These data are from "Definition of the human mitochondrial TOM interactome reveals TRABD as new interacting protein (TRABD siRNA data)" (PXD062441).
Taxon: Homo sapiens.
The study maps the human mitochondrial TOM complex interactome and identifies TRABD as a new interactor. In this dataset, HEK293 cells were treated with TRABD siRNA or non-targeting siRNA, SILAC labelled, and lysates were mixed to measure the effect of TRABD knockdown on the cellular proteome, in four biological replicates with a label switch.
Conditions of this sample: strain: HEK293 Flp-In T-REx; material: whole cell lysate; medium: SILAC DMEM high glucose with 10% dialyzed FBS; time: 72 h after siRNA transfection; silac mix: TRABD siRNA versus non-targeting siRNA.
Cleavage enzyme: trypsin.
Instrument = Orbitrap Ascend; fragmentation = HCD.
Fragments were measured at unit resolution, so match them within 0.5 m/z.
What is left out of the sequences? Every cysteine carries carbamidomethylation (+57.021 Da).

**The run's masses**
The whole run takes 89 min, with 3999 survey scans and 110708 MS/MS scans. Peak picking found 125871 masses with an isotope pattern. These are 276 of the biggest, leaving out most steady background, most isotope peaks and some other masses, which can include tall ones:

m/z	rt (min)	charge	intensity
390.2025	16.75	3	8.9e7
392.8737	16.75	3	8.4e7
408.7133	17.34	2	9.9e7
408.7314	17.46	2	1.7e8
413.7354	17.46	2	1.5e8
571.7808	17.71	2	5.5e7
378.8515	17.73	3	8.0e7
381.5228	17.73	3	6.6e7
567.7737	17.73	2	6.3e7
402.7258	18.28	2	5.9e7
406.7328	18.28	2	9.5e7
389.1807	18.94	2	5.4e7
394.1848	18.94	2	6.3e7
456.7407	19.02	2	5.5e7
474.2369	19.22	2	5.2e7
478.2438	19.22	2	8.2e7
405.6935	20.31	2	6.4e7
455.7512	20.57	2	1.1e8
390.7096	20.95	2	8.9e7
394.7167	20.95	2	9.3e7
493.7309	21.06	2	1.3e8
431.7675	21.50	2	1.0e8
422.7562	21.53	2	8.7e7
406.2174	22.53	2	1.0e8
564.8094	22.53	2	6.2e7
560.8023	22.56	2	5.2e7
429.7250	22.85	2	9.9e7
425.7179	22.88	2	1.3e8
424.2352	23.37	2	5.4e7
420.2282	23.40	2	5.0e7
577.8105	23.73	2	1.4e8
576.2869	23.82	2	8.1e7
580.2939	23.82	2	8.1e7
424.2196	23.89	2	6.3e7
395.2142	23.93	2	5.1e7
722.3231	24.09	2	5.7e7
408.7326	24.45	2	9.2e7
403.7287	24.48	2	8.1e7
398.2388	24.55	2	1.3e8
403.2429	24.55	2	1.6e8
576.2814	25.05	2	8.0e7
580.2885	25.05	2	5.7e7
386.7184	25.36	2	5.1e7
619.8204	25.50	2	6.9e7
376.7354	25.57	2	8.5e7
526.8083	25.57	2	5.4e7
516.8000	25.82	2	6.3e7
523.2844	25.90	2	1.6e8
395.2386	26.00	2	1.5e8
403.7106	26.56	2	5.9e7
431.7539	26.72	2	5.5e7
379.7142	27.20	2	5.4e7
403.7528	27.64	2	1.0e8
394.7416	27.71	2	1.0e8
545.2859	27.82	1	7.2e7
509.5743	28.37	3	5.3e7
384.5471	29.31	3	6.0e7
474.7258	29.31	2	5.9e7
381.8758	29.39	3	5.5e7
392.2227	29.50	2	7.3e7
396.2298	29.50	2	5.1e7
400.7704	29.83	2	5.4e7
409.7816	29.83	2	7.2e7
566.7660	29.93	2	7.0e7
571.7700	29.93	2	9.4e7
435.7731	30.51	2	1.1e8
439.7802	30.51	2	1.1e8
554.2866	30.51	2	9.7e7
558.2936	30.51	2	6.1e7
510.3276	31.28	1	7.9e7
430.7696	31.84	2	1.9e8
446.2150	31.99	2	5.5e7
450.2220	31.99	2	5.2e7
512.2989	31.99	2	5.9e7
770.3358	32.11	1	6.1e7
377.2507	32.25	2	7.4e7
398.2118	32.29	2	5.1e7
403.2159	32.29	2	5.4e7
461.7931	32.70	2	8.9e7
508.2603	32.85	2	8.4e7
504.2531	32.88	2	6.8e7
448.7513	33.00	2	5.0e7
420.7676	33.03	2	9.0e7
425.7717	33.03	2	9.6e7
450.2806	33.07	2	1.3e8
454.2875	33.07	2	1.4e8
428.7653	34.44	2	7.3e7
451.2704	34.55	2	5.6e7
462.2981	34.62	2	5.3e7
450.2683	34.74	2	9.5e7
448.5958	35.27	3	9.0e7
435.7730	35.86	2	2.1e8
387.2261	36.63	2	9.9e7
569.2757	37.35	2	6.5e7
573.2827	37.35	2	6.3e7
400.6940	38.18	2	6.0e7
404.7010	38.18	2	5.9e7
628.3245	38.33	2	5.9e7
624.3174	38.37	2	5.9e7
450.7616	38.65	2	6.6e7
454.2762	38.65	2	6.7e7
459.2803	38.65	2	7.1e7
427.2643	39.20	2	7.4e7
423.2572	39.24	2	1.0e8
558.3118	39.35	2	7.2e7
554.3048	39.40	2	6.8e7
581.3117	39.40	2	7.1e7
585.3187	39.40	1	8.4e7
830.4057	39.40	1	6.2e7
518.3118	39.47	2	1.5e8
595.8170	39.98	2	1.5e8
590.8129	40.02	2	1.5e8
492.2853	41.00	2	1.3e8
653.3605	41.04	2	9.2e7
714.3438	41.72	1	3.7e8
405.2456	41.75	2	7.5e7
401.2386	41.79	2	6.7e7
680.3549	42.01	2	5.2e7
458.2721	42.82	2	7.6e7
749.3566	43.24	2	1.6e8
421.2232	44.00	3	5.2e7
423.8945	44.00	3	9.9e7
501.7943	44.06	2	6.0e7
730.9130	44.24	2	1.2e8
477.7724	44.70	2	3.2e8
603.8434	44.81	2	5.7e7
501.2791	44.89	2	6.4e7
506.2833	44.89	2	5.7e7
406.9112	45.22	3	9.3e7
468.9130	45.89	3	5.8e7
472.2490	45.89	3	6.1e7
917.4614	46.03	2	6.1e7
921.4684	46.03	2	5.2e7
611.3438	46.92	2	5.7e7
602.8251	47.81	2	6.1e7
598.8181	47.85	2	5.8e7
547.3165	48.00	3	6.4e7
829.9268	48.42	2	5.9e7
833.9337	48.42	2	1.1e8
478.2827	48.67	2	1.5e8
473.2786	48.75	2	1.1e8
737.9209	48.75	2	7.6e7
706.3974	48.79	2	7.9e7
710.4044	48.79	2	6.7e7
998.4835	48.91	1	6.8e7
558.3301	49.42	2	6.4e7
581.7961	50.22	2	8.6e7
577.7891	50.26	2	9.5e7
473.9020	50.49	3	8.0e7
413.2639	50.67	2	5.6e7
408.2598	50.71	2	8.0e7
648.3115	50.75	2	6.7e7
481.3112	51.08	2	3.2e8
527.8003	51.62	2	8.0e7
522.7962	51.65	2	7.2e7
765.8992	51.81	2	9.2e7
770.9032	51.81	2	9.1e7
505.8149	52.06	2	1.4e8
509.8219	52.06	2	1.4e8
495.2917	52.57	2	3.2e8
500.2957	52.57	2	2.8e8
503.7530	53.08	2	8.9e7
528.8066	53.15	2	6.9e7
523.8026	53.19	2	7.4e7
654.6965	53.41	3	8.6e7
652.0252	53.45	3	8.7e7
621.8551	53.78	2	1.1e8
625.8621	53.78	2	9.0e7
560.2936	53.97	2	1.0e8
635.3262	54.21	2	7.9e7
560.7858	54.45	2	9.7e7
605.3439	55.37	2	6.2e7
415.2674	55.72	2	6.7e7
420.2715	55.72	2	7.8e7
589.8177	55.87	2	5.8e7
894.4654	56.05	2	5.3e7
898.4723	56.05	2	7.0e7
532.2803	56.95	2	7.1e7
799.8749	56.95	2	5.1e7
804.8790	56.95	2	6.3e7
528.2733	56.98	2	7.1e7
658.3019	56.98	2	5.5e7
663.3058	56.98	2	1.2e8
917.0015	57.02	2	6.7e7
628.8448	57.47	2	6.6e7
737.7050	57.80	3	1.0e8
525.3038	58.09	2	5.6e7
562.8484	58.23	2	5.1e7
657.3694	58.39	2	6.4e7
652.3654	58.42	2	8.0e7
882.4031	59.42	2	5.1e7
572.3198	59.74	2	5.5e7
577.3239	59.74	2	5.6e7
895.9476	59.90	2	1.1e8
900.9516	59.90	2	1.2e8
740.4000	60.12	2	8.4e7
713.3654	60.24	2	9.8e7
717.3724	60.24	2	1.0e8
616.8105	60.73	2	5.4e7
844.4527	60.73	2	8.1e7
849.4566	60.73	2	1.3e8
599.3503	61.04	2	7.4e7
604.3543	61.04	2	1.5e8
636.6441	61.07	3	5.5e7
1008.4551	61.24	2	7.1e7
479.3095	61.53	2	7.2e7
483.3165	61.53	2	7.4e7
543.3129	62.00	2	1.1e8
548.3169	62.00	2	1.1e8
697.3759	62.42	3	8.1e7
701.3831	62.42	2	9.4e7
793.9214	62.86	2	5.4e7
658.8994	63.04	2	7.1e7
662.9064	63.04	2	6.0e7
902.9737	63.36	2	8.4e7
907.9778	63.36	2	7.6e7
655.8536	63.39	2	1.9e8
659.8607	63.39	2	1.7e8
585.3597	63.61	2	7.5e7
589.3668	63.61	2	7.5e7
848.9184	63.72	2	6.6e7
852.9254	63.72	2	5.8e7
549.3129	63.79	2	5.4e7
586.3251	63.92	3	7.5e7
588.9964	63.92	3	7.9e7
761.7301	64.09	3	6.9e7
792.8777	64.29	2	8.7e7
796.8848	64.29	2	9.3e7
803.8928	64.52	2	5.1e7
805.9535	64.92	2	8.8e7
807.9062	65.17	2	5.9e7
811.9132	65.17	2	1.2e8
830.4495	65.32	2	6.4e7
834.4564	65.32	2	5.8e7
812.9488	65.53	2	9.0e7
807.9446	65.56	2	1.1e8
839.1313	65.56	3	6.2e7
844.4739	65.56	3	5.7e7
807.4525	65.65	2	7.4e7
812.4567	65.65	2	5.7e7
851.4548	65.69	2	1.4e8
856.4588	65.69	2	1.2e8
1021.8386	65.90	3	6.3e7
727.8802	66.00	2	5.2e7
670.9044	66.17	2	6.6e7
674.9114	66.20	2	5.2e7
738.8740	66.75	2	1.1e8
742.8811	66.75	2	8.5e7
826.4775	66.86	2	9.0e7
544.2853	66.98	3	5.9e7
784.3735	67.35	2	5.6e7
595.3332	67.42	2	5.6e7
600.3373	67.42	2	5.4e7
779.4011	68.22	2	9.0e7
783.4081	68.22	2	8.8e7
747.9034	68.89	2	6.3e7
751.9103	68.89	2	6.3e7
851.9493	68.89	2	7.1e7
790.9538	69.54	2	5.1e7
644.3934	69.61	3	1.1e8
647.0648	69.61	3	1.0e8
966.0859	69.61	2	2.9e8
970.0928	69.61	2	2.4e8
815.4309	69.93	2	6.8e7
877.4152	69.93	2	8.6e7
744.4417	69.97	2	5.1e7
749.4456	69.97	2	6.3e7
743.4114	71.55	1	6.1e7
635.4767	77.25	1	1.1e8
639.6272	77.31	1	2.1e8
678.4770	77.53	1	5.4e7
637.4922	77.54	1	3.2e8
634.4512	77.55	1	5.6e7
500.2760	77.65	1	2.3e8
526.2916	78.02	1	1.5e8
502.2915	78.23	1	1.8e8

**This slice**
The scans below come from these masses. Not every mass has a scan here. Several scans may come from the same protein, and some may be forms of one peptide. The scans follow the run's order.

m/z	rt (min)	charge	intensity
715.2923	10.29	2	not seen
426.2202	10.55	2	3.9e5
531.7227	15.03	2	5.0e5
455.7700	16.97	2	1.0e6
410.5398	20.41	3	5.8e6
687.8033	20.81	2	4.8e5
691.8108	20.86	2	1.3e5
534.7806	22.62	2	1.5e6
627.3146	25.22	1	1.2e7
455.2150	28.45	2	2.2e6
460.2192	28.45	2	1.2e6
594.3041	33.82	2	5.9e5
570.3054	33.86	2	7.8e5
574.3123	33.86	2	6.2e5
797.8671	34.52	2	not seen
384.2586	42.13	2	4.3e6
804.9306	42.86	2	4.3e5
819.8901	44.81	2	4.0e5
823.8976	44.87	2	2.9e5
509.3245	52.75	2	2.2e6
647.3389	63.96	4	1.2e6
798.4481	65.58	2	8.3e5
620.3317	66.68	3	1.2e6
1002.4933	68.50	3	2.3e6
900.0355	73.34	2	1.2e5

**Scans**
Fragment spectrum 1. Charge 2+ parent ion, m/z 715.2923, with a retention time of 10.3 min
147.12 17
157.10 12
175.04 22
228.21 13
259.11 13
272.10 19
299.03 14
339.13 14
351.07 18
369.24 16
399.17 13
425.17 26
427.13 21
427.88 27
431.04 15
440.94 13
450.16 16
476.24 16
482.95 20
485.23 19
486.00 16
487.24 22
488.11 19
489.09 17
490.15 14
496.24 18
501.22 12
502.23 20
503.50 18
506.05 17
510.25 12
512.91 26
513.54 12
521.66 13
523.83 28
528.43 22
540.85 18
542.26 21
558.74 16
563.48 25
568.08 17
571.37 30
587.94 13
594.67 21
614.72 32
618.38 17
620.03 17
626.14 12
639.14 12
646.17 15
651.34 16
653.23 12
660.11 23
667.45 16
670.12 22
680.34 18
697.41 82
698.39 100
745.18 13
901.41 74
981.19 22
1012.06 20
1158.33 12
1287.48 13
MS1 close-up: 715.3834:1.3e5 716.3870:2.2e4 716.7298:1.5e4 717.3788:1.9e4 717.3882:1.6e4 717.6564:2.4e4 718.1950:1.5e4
Sequences that fit:
1. AAEEQGDDQDSEK[+8.0142] (low, 40%)
From: Heterogeneous nuclear ribonucleoprotein U-like protein 2 (HNRNPUL2, Q1KMD3), if the peptide is right
Peaks accounted for:
b(3) 272.10
a(5) 501.22
y(5) 614.72
y(8) 901.41
y(10) 1158.33
y(11) 1287.48

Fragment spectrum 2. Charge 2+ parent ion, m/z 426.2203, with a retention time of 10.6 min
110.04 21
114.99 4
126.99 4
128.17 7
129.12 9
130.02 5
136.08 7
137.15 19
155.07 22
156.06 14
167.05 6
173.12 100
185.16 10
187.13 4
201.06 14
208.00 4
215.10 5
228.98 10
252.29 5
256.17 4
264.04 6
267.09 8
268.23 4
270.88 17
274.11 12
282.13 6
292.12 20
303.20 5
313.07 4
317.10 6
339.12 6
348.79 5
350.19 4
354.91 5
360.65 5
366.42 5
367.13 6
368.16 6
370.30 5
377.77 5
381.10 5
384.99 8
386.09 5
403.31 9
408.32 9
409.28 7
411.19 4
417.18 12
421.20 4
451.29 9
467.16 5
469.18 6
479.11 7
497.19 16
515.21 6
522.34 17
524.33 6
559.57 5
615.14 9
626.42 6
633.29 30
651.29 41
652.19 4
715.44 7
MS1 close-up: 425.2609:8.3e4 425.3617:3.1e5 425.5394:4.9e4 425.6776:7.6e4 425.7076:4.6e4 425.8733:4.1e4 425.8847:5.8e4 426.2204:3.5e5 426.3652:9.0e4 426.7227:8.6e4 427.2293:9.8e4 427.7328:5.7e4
Sequences that fit:
1. SLETEHK[+8.0142] (high, 99%)
From: Dolichyl-diphosphooligosaccharide--protein glycosyltransferase subunit 1 (RPN1, P04843)
Peaks accounted for:
Imm-H 110.04
y(1)-H2O 137.15
y(1) 155.07
a(2) 173.12
b(2) 201.06
y(2)-H2O 274.11
y(2) 292.12
p-H2O^2 417.18
y(3) 421.20
y(4) 522.34
y(5)-H2O 633.29
y(5) 651.29
y(5) iso1 652.19

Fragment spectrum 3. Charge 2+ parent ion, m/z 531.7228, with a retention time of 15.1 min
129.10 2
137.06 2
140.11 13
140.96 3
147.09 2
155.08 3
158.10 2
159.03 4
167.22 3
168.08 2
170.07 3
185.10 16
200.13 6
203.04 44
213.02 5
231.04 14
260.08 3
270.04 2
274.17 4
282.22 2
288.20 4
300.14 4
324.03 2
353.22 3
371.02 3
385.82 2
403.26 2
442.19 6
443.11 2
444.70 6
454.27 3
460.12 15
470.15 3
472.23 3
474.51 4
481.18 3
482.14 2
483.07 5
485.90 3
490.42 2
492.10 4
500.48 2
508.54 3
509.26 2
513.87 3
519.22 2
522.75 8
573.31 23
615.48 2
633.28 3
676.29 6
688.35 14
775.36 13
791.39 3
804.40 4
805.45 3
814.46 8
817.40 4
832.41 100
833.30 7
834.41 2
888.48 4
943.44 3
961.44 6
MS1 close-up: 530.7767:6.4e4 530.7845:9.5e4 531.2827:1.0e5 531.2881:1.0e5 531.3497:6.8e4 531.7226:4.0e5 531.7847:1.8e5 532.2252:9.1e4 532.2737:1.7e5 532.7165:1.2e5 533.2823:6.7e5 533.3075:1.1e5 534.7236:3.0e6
Sequences that fit:
1. TEGSDLCDR[+10.0083] (high, 99%)
From: Dolichyl-diphosphooligosaccharide--protein glycosyltransferase subunit 1 (RPN1, P04843)
Peaks accounted for:
y(1)-H2O 167.22
y(1) 185.10
a(2) 203.04
b(2) 231.04
a(3) 260.08
y(2)-H2O 282.22
b(3) 288.20
y(2) 300.14
y(3)-H2O 442.19
y(3) 460.12
b(5)-H2O 472.23
p-H2O^2 522.75
y(4) 573.31
y(5) 688.35
y(6) 775.36
y(7)-H2O 814.46
y(7) 832.41
y(7) iso1 833.30
y(8)-H2O 943.44
y(8) 961.44

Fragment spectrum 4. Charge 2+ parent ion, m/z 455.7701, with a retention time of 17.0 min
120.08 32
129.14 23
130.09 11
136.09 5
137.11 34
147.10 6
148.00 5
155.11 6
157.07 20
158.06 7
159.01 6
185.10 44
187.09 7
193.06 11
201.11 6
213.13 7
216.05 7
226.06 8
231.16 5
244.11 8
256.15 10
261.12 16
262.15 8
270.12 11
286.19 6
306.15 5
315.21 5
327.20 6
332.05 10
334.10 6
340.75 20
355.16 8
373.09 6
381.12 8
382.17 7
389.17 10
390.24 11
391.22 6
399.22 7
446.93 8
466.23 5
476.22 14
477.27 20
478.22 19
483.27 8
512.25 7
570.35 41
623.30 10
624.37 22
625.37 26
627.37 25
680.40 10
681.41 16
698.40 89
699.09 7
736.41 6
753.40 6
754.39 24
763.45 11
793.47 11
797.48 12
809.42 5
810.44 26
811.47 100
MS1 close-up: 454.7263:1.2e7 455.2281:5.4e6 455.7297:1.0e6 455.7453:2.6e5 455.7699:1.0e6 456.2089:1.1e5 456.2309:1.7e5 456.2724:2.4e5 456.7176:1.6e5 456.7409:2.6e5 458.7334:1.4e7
Sequences that fit:
1. LVQSQVAR[+10.0083] (high, 99%)
From: Lipase maturation factor 2 (LMF2, Q9BU23)
Peaks accounted for:
y(1) 185.10
b(2) 213.13
y(2) 256.15
y(3) 355.16
y(7)^2 399.22
p-H2O^2 446.93
y(4)-NH3 466.23
y(4) 483.27
y(5) 570.35
a(6) 627.37
y(6)-H2O 680.40
y(6)-NH3 681.41
y(6) 698.40
y(7) 797.48

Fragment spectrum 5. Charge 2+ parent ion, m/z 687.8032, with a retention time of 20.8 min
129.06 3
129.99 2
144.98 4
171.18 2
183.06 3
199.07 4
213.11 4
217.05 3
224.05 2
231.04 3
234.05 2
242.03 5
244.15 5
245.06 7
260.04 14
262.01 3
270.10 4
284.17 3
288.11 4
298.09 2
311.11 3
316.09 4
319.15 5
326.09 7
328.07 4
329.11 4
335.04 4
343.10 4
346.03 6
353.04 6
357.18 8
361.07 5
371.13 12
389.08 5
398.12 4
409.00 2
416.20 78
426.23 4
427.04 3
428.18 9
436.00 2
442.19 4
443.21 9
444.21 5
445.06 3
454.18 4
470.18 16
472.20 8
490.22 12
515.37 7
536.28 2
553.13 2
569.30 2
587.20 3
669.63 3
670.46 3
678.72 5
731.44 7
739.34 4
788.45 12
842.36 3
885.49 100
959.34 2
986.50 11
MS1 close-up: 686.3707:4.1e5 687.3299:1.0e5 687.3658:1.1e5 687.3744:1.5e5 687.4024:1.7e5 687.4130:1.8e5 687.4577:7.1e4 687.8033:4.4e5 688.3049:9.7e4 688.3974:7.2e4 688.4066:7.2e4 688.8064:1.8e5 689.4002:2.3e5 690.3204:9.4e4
Sequences that fit:
1. SGDETPGSEVPGDK (high, 99%)
From: Heterogeneous nuclear ribonucleoprotein U-like protein 2 (HNRNPUL2, Q1KMD3)
Peaks accounted for:
b(3)-H2O 242.03
y(2)-H2O 244.15
b(3) 260.04
y(3) 319.15
a(4) 361.07
b(4)-H2O 371.13
b(4) 389.08
y(4) 416.20
y(9)^2 443.21
b(5)-H2O 472.20
b(5) 490.22
y(5) 515.37
b(6)-H2O 569.30
b(6) 587.20
y(8) 788.45
b(9)-H2O 842.36
y(9) 885.49
b(10) 959.34
y(10) 986.50

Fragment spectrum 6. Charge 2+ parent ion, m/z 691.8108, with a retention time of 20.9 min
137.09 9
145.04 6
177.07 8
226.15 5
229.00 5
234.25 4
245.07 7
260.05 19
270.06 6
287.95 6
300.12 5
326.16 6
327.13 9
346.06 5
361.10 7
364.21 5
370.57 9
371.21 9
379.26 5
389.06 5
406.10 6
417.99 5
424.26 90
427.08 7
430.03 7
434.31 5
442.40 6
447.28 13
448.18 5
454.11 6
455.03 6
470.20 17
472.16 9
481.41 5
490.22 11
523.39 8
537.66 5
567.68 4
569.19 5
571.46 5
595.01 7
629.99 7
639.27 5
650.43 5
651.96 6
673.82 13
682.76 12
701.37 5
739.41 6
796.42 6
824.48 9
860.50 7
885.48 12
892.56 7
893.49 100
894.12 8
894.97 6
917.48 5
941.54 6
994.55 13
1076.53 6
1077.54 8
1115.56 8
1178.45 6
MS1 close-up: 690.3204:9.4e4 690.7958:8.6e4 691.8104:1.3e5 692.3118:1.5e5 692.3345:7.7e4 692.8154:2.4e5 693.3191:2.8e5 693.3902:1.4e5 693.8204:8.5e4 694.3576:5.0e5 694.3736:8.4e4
Relative to scan 5, this peptide measures about 8.02 Da heavier. Recurring here: that scan's b(3), b(4) and b(5). Moved by the same mass: that scan's y(3) to 327.13, y(4) to 424.26, y(5) to 523.39, y(8) to 796.42, y(9) to 893.49.
Sequences that fit:
1. SGDETPGSEVPGDK[+8.0142] (high, 99%)
From: Heterogeneous nuclear ribonucleoprotein U-like protein 2 (HNRNPUL2, Q1KMD3)
Peaks accounted for:
y(1)-H2O 137.09
b(2) 145.04
b(3) 260.05
y(2) 270.06
y(3) 327.13
y(7)^2 370.57
b(4)-H2O 371.21
b(4) 389.06
y(4) 424.26
y(9)^2 447.28
b(5)-H2O 472.16
b(5) 490.22
y(5) 523.39
b(6)-H2O 569.19
p-H2O^2 682.76
y(7) 739.41
y(8) 796.42
b(9) 860.50
y(9) 893.49
b(10)-H2O 941.54
y(10) 994.55

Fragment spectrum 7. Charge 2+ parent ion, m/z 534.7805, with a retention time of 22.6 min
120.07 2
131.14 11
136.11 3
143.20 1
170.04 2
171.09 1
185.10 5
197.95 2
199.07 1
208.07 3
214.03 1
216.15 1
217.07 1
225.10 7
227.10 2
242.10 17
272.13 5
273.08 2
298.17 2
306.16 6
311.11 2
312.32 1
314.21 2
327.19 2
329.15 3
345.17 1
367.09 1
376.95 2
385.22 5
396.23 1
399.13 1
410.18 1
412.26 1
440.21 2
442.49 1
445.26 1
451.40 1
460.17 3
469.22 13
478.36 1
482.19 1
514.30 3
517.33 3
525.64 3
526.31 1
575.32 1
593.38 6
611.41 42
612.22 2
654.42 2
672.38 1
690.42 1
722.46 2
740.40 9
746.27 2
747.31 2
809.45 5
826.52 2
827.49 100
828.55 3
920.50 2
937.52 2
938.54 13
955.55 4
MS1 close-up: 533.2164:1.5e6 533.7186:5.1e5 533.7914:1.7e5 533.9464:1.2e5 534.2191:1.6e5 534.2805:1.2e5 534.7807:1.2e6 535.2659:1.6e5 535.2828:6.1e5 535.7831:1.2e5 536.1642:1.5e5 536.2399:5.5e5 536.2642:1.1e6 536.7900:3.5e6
Sequences that fit:
1. LQSEPESIR[+10.0083] (high, 99%)
From: Clathrin light chain A (CLTA, P09496)
Peaks accounted for:
y(1) 185.10
b(2)-NH3 225.10
b(2) 242.10
y(5)^2 306.16
b(3)-H2O 311.11
b(3) 329.15
y(3) 385.22
b(4)-H2O 440.21
y(8)-H2O^2 469.22
y(4) 514.30
y(5)-H2O 593.38
y(5) 611.41
y(5) iso1 612.22
y(6) 740.40
y(7)-H2O 809.45
y(7) 827.49
y(7) iso1 828.55
y(8)-NH3 938.54
y(8) 955.55

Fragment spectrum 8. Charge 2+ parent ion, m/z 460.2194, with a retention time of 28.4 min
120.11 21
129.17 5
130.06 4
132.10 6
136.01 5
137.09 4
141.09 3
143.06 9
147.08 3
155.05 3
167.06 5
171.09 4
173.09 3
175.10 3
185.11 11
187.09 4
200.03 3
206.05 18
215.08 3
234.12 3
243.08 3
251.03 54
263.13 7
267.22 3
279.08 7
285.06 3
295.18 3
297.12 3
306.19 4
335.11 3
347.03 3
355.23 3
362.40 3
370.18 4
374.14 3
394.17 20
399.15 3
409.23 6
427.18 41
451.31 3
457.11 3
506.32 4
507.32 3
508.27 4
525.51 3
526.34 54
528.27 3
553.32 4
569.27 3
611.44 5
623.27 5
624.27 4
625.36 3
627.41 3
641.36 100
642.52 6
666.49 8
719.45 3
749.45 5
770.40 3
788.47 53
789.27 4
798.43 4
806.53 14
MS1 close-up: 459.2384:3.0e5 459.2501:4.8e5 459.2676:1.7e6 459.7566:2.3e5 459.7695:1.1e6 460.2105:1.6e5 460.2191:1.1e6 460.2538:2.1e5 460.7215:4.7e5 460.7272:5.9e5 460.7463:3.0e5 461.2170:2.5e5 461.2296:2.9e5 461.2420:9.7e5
Sequences that fit:
1. MFDVGGQR[+10.0083] (high, 99%)
From: Guanine nucleotide-binding protein G(i) subunit alpha-3 (GNAI3, P08754) (or a close relative)
Peaks accounted for:
Imm-F 120.11
y(1) 185.11
a(2) 251.03
b(2) 279.08
y(2)-H2O 295.18
y(3) 370.18
b(3) 394.17
y(4) 427.18
y(5) 526.34
y(6)-H2O 623.27
y(6) 641.36
y(6) iso1 642.52
y(7)-H2O 770.40
y(7) 788.47
y(7) iso1 789.27

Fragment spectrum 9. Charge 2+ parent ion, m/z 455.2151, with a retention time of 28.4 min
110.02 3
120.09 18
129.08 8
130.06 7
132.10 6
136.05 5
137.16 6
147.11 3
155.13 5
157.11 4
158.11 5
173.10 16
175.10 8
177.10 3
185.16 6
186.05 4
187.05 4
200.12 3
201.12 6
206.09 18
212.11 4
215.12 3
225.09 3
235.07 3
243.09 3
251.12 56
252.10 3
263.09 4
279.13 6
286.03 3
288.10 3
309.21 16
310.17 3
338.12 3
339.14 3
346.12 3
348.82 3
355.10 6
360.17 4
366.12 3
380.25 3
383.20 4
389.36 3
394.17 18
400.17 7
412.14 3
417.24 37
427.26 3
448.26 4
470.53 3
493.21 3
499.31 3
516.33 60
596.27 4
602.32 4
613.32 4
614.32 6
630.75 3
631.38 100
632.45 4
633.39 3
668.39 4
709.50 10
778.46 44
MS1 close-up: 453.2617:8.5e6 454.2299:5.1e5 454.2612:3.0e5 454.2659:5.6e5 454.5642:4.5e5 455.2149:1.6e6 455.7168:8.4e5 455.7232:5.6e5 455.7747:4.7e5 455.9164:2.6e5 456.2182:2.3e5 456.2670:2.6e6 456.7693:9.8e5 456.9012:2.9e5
Compared with scan 8, the neutral mass is about 10.01 Da lighter. Recurring here: that scan's b(2) and b(3). Shifted by that mass: scan 8's y(1) to 175.10, y(3) to 360.17, y(4) to 417.24, y(5) to 516.33, y(6) to 631.38.
Sequences that fit:
1. MFDVGGQR (high, 99%)
From: Guanine nucleotide-binding protein G(i) subunit alpha-3 (GNAI3, P08754) (or a close relative)
Peaks accounted for:
Imm-F 120.09
y(1)-H2O 157.11
y(1)-NH3 158.11
y(1) 175.10
a(2) 251.12
b(2) 279.13
y(3) 360.17
a(3) 366.12
b(3) 394.17
y(4)-NH3 400.17
y(4) 417.24
b(4) 493.21
y(5)-NH3 499.31
y(5) 516.33
y(6)-H2O 613.32
y(6)-NH3 614.32
y(6) 631.38
y(6) iso1 632.45
y(7) 778.46

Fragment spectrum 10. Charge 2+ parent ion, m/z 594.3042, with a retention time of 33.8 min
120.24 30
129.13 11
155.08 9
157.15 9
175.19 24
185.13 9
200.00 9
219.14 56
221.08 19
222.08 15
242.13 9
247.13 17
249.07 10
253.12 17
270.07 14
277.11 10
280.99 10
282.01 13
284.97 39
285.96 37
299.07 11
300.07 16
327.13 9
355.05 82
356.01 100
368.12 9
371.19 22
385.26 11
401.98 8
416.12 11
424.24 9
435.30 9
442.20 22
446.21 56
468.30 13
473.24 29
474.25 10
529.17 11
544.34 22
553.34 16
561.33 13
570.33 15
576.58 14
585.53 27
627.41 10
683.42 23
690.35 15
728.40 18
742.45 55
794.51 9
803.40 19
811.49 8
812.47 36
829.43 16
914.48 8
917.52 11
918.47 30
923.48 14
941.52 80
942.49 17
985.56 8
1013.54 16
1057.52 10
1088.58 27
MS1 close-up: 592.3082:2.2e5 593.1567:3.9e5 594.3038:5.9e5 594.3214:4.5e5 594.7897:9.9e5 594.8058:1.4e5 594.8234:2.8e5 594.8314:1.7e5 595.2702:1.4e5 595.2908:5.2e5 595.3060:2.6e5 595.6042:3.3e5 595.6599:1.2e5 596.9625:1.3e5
Sequences that fit:
1. VFEELQATDK[+8.0142] (high, 99%)
From: Nuclear pore complex protein Nup107 (NUP107, P57740)
Peaks accounted for:
Imm-F 120.24
y(1) 155.08
a(2) 219.14
b(2) 247.13
y(2)-NH3 253.12
y(2) 270.07
y(3) 371.19
y(4)-H2O 424.24
y(4) 442.20
y(5) 570.33
p-H2O^2 585.53
y(6) 683.42
b(6)-H2O 728.40
y(7) 812.47
b(8) 918.47
y(8)-H2O 923.48
y(8) 941.52
y(8) iso1 942.49
y(9) 1088.58

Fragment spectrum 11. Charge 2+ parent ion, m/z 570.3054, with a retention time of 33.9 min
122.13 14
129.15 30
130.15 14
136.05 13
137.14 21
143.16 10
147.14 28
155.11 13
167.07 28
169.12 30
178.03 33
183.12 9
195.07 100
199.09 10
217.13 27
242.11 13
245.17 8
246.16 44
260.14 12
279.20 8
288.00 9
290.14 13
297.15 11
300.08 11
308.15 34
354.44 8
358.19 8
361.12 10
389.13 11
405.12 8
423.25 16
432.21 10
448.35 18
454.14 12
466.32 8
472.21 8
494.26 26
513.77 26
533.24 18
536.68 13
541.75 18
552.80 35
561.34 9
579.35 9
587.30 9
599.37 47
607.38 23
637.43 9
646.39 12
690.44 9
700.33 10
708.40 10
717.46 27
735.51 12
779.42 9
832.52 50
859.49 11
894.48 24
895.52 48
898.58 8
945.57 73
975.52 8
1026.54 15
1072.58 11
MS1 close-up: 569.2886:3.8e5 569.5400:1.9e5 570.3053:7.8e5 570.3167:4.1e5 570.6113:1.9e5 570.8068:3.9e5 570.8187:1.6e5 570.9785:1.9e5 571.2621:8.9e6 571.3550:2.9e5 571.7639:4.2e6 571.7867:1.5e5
Sequences that fit:
1. GHLDALTADVK (high, 99%)
From: Nuclear pore complex protein Nup107 (NUP107, P57740)
Peaks accounted for:
y(1)-H2O 129.15
y(1) 147.14
a(2) 167.07
b(2) 195.07
y(2) 246.16
b(3)-H2O 290.14
b(3) 308.15
y(3) 361.12
b(4) 423.25
y(4) 432.21
a(5) 466.32
b(5) 494.26
y(5) 533.24
p-H2O^2 561.34
a(6) 579.35
b(6) 607.38
y(6) 646.39
b(7)-H2O 690.44
b(7) 708.40
y(7) 717.46
b(8) 779.42
y(8) 832.52
b(9) 894.48
y(9) 945.57
b(10)-H2O 975.52

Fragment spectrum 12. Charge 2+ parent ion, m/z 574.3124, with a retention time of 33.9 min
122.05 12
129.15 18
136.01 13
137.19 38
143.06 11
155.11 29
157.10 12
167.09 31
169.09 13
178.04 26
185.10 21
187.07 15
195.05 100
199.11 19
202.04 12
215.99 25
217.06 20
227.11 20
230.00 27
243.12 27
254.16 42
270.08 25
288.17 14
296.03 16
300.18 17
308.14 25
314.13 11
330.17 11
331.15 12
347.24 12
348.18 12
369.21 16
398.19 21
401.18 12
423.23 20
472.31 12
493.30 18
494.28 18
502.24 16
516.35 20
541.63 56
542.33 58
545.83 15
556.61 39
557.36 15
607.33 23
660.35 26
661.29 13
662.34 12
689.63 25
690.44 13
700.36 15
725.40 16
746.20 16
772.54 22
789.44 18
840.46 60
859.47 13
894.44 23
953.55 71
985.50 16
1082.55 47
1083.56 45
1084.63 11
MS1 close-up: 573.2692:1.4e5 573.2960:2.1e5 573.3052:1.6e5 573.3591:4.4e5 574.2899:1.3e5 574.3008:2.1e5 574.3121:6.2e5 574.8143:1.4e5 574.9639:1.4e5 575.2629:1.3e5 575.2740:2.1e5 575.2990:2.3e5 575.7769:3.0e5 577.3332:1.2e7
Compared with scan 11, the neutral mass is about 8.01 Da heavier. Shared peaks include scan 11's b(2), b(3), b(4), b(6) and b(9). Shifted by that mass: scan 11's y(1) to 155.11, y(2) to 254.16, y(3) to 369.21, y(7) to 725.40, y(8) to 840.46.
Sequences that fit:
1. GHLDALTADVK[+8.0142] (high, 99%)
From: Nuclear pore complex protein Nup107 (NUP107, P57740)
Peaks accounted for:
y(1)-H2O 137.19
y(1) 155.11
a(2) 167.09
b(2) 195.05
y(2) 254.16
b(3) 308.14
y(3) 369.21
b(4) 423.23
y(10)^2 545.83
b(6) 607.33
y(7) 725.40
y(8) 840.46
b(9) 894.44
y(9) 953.55

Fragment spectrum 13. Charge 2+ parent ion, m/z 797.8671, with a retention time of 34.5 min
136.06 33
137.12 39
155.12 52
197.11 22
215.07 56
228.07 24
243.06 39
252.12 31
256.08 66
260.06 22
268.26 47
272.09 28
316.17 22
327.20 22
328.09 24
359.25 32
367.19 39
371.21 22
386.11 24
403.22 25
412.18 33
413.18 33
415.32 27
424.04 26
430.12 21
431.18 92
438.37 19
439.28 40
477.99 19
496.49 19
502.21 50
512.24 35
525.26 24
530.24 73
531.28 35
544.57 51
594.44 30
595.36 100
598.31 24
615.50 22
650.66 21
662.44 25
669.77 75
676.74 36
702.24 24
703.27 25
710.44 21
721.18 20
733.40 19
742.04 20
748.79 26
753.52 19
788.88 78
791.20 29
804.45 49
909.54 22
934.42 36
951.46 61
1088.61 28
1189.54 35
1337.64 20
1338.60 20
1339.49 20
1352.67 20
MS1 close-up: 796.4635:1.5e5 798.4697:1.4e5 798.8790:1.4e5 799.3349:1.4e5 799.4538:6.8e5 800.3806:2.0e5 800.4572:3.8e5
Sequences that fit:
1. EIYTHFTCATDTK[+8.0142] (high, 99%)
From: Guanine nucleotide-binding protein G(i) subunit alpha-3 (GNAI3, P08754) (or a close relative)
Peaks accounted for:
Imm-Y 136.06
y(1)-H2O 137.12
y(1) 155.12
a(2) 215.07
b(2) 243.06
y(2) 256.08
y(3) 371.21
y(5)-H2O 525.26
y(10)^2 595.36
y(11)^2 676.74
y(6) 703.27
y(12)^2 733.40
p-H2O^2 788.88
y(7) 804.45
y(8) 951.46
y(9) 1088.61
y(10) 1189.54
y(11) 1352.67

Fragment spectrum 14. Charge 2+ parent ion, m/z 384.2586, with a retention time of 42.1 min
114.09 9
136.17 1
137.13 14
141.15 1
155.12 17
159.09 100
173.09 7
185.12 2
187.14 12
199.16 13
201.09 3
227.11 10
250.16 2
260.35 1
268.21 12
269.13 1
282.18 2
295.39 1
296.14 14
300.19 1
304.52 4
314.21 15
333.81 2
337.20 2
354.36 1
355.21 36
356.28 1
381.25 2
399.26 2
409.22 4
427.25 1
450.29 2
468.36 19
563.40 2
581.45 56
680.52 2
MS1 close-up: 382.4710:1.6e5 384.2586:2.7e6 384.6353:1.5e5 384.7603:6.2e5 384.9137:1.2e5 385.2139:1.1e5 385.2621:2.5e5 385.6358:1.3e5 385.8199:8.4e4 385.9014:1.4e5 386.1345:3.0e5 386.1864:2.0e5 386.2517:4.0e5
Sequences that fit:
1. SVLISLK[+8.0142] (high, 98%)
From: Clathrin light chain A (CLTA, P09496) (or a close relative)
Peaks accounted for:
y(1)-H2O 137.13
y(1) 155.12
a(2) 159.09
b(2) 187.14
y(2)-H2O 250.16
y(2) 268.21
b(3)-H2O 282.18
y(3) 355.21
y(3) iso1 356.28
y(4) 468.36
y(5) 581.45

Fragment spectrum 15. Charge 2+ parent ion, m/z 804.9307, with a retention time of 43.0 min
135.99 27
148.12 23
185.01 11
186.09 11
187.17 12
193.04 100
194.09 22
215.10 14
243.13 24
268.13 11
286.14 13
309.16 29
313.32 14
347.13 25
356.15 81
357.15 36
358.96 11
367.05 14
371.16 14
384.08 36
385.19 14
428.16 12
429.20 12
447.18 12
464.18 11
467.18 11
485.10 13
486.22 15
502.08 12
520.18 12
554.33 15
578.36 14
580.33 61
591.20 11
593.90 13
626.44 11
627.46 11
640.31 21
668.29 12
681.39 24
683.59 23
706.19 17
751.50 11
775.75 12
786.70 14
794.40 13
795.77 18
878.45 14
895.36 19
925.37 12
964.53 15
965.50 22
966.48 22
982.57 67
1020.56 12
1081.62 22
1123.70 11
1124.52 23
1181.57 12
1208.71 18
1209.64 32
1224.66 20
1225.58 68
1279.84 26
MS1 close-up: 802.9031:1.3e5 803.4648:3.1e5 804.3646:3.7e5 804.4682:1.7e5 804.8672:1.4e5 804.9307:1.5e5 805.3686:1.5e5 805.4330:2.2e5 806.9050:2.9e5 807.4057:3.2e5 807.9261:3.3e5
Sequences that fit:
1. LESPTVSTLTPSSPGK[+8.0142] (high, 99%)
From: Pyrroline-5-carboxylate reductase 2 (PYCR2, Q96C36)
Peaks accounted for:
a(2) 215.10
b(2) 243.13
y(3) 309.16
y(6) 580.33
y(7) 681.39
y(8) 794.40
y(9)-NH3 878.45
y(10)-H2O 964.53
y(10)-NH3 965.50
y(10) 982.57
y(11) 1081.62
y(13) 1279.84

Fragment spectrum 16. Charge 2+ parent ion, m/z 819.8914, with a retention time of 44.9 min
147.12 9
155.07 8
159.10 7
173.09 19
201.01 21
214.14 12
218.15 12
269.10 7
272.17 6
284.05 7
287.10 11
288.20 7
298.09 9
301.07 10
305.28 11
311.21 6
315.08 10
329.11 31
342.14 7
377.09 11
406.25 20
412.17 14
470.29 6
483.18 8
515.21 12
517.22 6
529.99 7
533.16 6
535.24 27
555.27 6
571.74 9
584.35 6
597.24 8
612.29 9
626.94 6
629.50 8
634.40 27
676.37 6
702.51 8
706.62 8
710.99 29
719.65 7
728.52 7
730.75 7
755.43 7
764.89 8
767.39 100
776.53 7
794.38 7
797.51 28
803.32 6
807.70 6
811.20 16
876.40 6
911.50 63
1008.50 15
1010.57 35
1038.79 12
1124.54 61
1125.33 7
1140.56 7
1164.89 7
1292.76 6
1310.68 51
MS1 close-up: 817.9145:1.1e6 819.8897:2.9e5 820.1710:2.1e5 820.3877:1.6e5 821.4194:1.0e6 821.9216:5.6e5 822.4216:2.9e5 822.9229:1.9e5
Sequences that fit:
1. AEQWNVNYVETSAK (high, 99%)
From: Ras-related protein Ral-A (RALA, P11233)
Peaks accounted for:
y(1) 147.12
Imm-W 159.10
a(2) 173.09
b(2) 201.01
y(2) 218.15
y(3)-H2O 287.10
a(3) 301.07
y(3) 305.28
b(3)-H2O 311.21
b(3) 329.11
y(4) 406.25
b(4) 515.21
y(5)-H2O 517.22
y(5) 535.24
b(5)-NH3 612.29
y(6) 634.40
y(12)-H2O^2 710.99
y(7) 797.51
p-H2O^2 811.20
y(8) 911.50
y(9) 1010.57
y(10) 1124.54
y(11)-H2O 1292.76
y(11) 1310.68

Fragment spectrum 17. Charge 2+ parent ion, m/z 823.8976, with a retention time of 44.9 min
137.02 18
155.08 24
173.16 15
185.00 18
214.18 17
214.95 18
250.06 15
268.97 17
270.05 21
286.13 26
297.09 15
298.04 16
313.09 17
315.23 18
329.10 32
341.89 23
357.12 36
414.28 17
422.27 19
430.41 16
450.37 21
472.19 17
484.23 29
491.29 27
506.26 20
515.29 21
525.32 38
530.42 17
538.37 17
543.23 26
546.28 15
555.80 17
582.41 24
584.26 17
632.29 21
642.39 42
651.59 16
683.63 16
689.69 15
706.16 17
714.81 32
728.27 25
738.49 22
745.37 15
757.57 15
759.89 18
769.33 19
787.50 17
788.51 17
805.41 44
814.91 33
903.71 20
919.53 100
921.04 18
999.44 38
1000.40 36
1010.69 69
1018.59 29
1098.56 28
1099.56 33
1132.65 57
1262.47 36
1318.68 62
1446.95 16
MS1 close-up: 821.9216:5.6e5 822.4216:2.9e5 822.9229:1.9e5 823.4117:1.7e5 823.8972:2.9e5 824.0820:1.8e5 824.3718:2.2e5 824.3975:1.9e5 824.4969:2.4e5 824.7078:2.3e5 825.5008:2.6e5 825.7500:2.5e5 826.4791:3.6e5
Against scan 16, this peptide measures about 8.01 Da heavier. The peaks in common include scan 16's b(3) and b(4). Moved by the same mass: that scan's y(1) to 155.08, y(3) to 313.09, y(4) to 414.28, y(5) to 543.23, y(6) to 642.39.
Sequences that fit:
1. AEQWNVNYVETSAK[+8.0142] (high, 99%)
From: Ras-related protein Ral-A (RALA, P11233)
Peaks accounted for:
y(1)-H2O 137.02
y(1) 155.08
a(2) 173.16
y(3) 313.09
b(3) 329.10
y(4) 414.28
b(4) 515.29
y(5)-H2O 525.32
y(5) 543.23
y(6) 642.39
b(6) 728.27
y(7)-H2O 787.50
y(13)^2 or y(7)-NH3 788.51
y(7) 805.41
p-H2O^2 814.91
y(8) 919.53
y(9) 1018.59
y(10) 1132.65
y(11) 1318.68
y(12) 1446.95

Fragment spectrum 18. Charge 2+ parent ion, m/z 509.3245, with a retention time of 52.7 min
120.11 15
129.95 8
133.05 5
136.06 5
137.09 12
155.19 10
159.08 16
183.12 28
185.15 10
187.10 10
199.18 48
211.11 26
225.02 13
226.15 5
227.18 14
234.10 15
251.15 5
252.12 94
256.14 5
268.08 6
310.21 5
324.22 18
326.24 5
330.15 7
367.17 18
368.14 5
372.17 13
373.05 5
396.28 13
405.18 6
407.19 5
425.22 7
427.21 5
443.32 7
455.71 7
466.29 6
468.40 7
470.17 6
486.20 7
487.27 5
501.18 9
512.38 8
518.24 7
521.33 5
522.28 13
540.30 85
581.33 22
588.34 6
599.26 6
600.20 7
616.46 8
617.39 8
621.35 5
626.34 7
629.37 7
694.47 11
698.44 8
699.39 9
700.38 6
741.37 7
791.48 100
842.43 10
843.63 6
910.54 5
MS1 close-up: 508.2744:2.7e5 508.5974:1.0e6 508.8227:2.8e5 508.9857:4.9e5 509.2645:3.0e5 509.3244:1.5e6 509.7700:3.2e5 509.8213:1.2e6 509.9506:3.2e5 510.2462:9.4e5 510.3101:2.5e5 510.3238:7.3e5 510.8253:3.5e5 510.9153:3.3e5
Sequences that fit:
1. IIPLLTDPK[+8.0142] (high, 99%)
From: Epoxide hydrolase 1 (EPHX1, P07099)
Peaks accounted for:
y(1)-H2O 137.09
y(1) 155.19
a(2) 199.18
b(2) 227.18
y(2)-H2O 234.10
y(2) 252.12
b(3) 324.22
y(3) 367.17
y(3) iso1 368.14
y(7)^2 396.28
y(5) 581.33
y(6) 694.47
y(7) 791.48

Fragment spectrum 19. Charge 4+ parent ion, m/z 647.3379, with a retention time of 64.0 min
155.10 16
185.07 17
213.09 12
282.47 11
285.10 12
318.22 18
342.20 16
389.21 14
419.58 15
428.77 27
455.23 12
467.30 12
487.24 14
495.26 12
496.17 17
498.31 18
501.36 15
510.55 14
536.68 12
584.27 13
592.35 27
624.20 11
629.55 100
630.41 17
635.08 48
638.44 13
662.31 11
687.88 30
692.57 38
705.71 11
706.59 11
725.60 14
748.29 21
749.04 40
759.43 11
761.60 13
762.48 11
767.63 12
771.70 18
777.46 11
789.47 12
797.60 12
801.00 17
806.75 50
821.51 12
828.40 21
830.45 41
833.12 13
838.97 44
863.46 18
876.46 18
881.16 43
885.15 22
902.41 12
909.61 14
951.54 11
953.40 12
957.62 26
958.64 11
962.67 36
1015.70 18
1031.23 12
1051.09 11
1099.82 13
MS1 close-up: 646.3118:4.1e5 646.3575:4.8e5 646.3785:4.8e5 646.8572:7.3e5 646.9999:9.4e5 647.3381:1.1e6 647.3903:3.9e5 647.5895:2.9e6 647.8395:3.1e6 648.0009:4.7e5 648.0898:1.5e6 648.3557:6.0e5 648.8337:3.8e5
Sequences that fit:
1. APDELHYTYLDTFGR[+10.0083]PVIVAYK[+8.0142] (high, 99%)
From: Dolichyl-diphosphooligosaccharide--protein glycosyltransferase subunit 1 (RPN1, P04843)
Peaks accounted for:
y(1) 155.10
y(2) 318.22
y(3) 389.21
y(5)-NH3 or y(10)^2 584.27
y(11)^2 635.08
y(17)^3 687.88
y(12)^2 692.57
y(18)^3 725.60
y(13)^2 749.04
y(7) 797.60
y(20)^3 806.75
y(14)^2 830.45
y(15)^2 881.16
y(16)^2 962.67
y(17)^2 1031.23
b(19)^2 1099.82

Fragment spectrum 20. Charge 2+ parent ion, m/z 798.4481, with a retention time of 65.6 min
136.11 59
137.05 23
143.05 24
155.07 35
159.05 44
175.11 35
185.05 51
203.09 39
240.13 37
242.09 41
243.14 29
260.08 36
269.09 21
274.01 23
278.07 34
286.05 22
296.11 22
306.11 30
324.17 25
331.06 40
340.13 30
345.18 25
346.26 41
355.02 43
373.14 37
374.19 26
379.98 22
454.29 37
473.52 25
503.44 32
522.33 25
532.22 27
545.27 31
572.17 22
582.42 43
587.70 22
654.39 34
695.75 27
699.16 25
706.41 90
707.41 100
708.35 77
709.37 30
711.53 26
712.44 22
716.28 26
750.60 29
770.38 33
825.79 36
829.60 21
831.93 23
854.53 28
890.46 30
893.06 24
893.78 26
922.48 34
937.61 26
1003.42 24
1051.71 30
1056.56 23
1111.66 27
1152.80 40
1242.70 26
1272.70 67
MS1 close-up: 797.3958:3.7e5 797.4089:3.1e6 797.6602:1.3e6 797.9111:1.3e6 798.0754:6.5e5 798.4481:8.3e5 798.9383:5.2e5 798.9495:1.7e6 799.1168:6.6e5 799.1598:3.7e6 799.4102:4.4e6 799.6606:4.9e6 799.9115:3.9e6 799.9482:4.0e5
Sequences that fit:
1. VACITEQVLTLVNK[+8.0142] (fairly high, 90%)
From: Dolichyl-diphosphooligosaccharide--protein glycosyltransferase subunit 1 (RPN1, P04843)
Peaks accounted for:
a(2) 143.05
y(1) 155.07
y(2) 269.09
b(3) 331.06
b(5) 545.27
y(5) 582.42
y(8) 922.48
y(9) 1051.71
y(10) 1152.80

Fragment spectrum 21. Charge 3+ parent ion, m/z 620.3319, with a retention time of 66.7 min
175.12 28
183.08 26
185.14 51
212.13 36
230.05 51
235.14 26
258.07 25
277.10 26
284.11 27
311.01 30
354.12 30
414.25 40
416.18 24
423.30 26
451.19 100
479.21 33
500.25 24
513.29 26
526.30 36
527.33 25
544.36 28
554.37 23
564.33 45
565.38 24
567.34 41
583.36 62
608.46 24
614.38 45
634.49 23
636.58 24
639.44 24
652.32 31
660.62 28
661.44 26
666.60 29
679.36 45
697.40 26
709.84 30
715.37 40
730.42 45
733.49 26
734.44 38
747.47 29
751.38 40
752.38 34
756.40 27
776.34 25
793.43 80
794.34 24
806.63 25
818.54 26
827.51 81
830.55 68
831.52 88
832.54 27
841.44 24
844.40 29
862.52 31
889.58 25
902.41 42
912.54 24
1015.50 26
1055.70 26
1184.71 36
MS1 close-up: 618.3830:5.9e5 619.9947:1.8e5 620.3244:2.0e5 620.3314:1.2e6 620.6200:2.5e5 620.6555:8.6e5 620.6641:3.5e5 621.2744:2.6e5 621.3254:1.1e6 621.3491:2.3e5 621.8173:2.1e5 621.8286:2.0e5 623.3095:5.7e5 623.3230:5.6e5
Sequences that fit:
1. QAGALPHEDLPFWLVR[+10.0083] (high, 99%)
From: Lipase maturation factor 2 (LMF2, Q9BU23)
Peaks accounted for:
b(2)-NH3 183.08
y(1) 185.14
y(2) 284.11
y(6)^2 414.25
b(5)-H2O 423.30
b(9)-H2O^2 451.19
y(4) 583.36
p-H2O^3 614.38
y(11)^2 709.84
y(5) 730.42
y(6) 827.51
y(14)^2 830.55
b(10)-NH3 1015.50
y(8) 1055.70
y(9) 1184.71

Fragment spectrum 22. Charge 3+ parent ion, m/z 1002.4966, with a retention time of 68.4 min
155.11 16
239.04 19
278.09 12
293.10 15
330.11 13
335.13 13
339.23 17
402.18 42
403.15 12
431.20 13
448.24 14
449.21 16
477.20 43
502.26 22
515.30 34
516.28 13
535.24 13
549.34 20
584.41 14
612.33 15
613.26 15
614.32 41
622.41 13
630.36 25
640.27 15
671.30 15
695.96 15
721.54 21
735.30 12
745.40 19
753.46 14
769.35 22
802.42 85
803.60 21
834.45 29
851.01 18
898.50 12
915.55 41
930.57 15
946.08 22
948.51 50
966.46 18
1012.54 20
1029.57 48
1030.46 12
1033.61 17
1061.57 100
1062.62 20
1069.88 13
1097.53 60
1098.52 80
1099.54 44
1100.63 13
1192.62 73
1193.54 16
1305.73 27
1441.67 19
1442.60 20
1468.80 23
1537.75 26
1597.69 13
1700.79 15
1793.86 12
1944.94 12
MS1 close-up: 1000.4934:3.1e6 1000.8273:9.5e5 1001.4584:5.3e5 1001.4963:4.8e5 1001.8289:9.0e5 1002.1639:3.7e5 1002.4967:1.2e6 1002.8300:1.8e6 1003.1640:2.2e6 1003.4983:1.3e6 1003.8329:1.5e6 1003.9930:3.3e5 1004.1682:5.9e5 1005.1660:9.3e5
Sequences that fit:
1. THYIVGYNLPSYEYLYNLGDQYALK[+8.0142] (high, 99%)
From: Dolichyl-diphosphooligosaccharide--protein glycosyltransferase subunit 1 (RPN1, P04843)
Peaks accounted for:
y(1) 155.11
b(2) 239.04
y(3) 339.23
b(3) 402.18
b(3) iso1 403.15
y(4) 502.26
b(4) 515.30
b(4) iso1 516.28
y(5)-H2O 612.33
b(5) 614.32
y(5) 630.36
b(6) 671.30
b(12)-H2O^2 695.96
y(12)^2 735.30
y(6) 745.40
b(13)^2 769.35
y(7) 802.42
y(7) iso1 803.60
b(7) 834.45
b(14)^2 851.01
y(8)-NH3 or b(15)-H2O^2 898.50
y(8) 915.55
b(8) 948.51
y(9)-NH3 1012.54
y(9) 1029.57
y(9) iso1 1030.46
a(9) 1033.61
b(9) 1061.57
b(9) iso1 1062.62
y(10) 1192.62
y(10) iso1 1193.54
y(11) 1305.73
y(12) 1468.80
b(13) 1537.75
y(13) 1597.69
b(14) 1700.79
y(16) 1944.94

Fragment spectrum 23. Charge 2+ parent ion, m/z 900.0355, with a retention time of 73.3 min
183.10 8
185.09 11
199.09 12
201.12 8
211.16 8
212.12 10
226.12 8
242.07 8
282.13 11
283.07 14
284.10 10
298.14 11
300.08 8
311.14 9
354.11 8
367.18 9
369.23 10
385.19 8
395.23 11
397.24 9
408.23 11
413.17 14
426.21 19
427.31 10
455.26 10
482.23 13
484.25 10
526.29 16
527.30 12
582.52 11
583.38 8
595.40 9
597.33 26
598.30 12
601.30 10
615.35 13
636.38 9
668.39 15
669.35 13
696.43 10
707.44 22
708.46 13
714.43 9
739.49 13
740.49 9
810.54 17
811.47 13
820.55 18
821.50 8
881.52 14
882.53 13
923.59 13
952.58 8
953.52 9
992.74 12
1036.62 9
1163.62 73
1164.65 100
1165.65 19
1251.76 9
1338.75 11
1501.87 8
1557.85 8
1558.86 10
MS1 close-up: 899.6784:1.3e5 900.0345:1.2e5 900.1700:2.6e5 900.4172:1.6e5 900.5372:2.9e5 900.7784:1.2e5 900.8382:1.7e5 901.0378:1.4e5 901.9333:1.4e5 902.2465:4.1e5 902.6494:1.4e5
Sequences that fit:
1. VVVYSNTIQSIIAIIR[+10.0083] (fairly high, 90%)
From: Guanine nucleotide-binding protein G(i) subunit alpha-3 (GNAI3, P08754)
Peaks accounted for:
y(1) 185.09
b(2) 199.09
y(2) or b(3) 298.14
y(4) 482.23
y(5) 595.40
y(8) 923.59
y(9) 1036.62
y(11) 1251.76
y(12) 1338.75

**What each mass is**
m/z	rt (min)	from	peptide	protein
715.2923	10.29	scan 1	AAEEQGDDQDSEK[+8.0142] (only a guess)	HNRNPUL2, if the peptide is right
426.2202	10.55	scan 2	SLETEHK[+8.0142]	RPN1
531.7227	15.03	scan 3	TEGSDLCDR[+10.0083]	RPN1
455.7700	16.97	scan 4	LVQSQVAR[+10.0083]	LMF2
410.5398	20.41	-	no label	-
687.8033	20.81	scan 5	SGDETPGSEVPGDK	HNRNPUL2
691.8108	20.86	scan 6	SGDETPGSEVPGDK[+8.0142]	HNRNPUL2
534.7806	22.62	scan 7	LQSEPESIR[+10.0083]	CLTA
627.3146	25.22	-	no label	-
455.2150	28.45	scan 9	MFDVGGQR	GNAI3 (or a close relative)
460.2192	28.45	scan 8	MFDVGGQR[+10.0083]	GNAI3 (or a close relative)
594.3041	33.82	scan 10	VFEELQATDK[+8.0142]	NUP107
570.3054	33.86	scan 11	GHLDALTADVK	NUP107
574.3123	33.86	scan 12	GHLDALTADVK[+8.0142]	NUP107
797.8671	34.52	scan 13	EIYTHFTCATDTK[+8.0142]	GNAI3 (or a close relative)
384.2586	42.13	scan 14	SVLISLK[+8.0142]	CLTA (or a close relative)
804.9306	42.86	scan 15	LESPTVSTLTPSSPGK[+8.0142]	PYCR2
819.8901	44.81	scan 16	AEQWNVNYVETSAK	RALA
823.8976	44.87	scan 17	AEQWNVNYVETSAK[+8.0142]	RALA
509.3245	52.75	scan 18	IIPLLTDPK[+8.0142]	EPHX1
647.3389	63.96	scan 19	APDELHYTYLDTFGR[+10.0083]PVIVAYK[+8.0142]	RPN1
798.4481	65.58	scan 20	VACITEQVLTLVNK[+8.0142]	RPN1
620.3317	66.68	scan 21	QAGALPHEDLPFWLVR[+10.0083]	LMF2
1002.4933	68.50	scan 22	THYIVGYNLPSYEYLYNLGDQYALK[+8.0142]	RPN1
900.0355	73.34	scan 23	VVVYSNTIQSIIAIIR[+10.0083]	GNAI3

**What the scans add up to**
- Scans 2, 3, 19, 20 and 22: 5 peptides of Dolichyl-diphosphooligosaccharide--protein glycosyltransferase subunit 1 (RPN1, P04843). These scans cover residues 328-352, 392-413, 475-488, 518-524 and 539-547 of its 607 residues.
- Scans 4 and 21: 2 peptides of Lipase maturation factor 2 (LMF2, Q9BU23). These scans cover residues 157-172 and 539-546 of its 707 residues.
- Scans 7 and 14: 2 peptides of Clathrin light chain A (CLTA, P09496). These scans cover residues 103-111 and 236-242 of its 248 residues. 1 of the peptides could also come from a close relative.
- Scans 8, 9, 13 and 23: 3 peptides of Guanine nucleotide-binding protein G(i) subunit alpha-3 (GNAI3, P08754). These scans cover residues 71-86, 198-205 and 318-330 of its 354 residues. 2 of the peptides could also come from a close relative.
- Scans 10, 11 and 12: 2 peptides of Nuclear pore complex protein Nup107 (NUP107, P57740). These scans cover residues 492-501 and 804-814 of its 925 residues.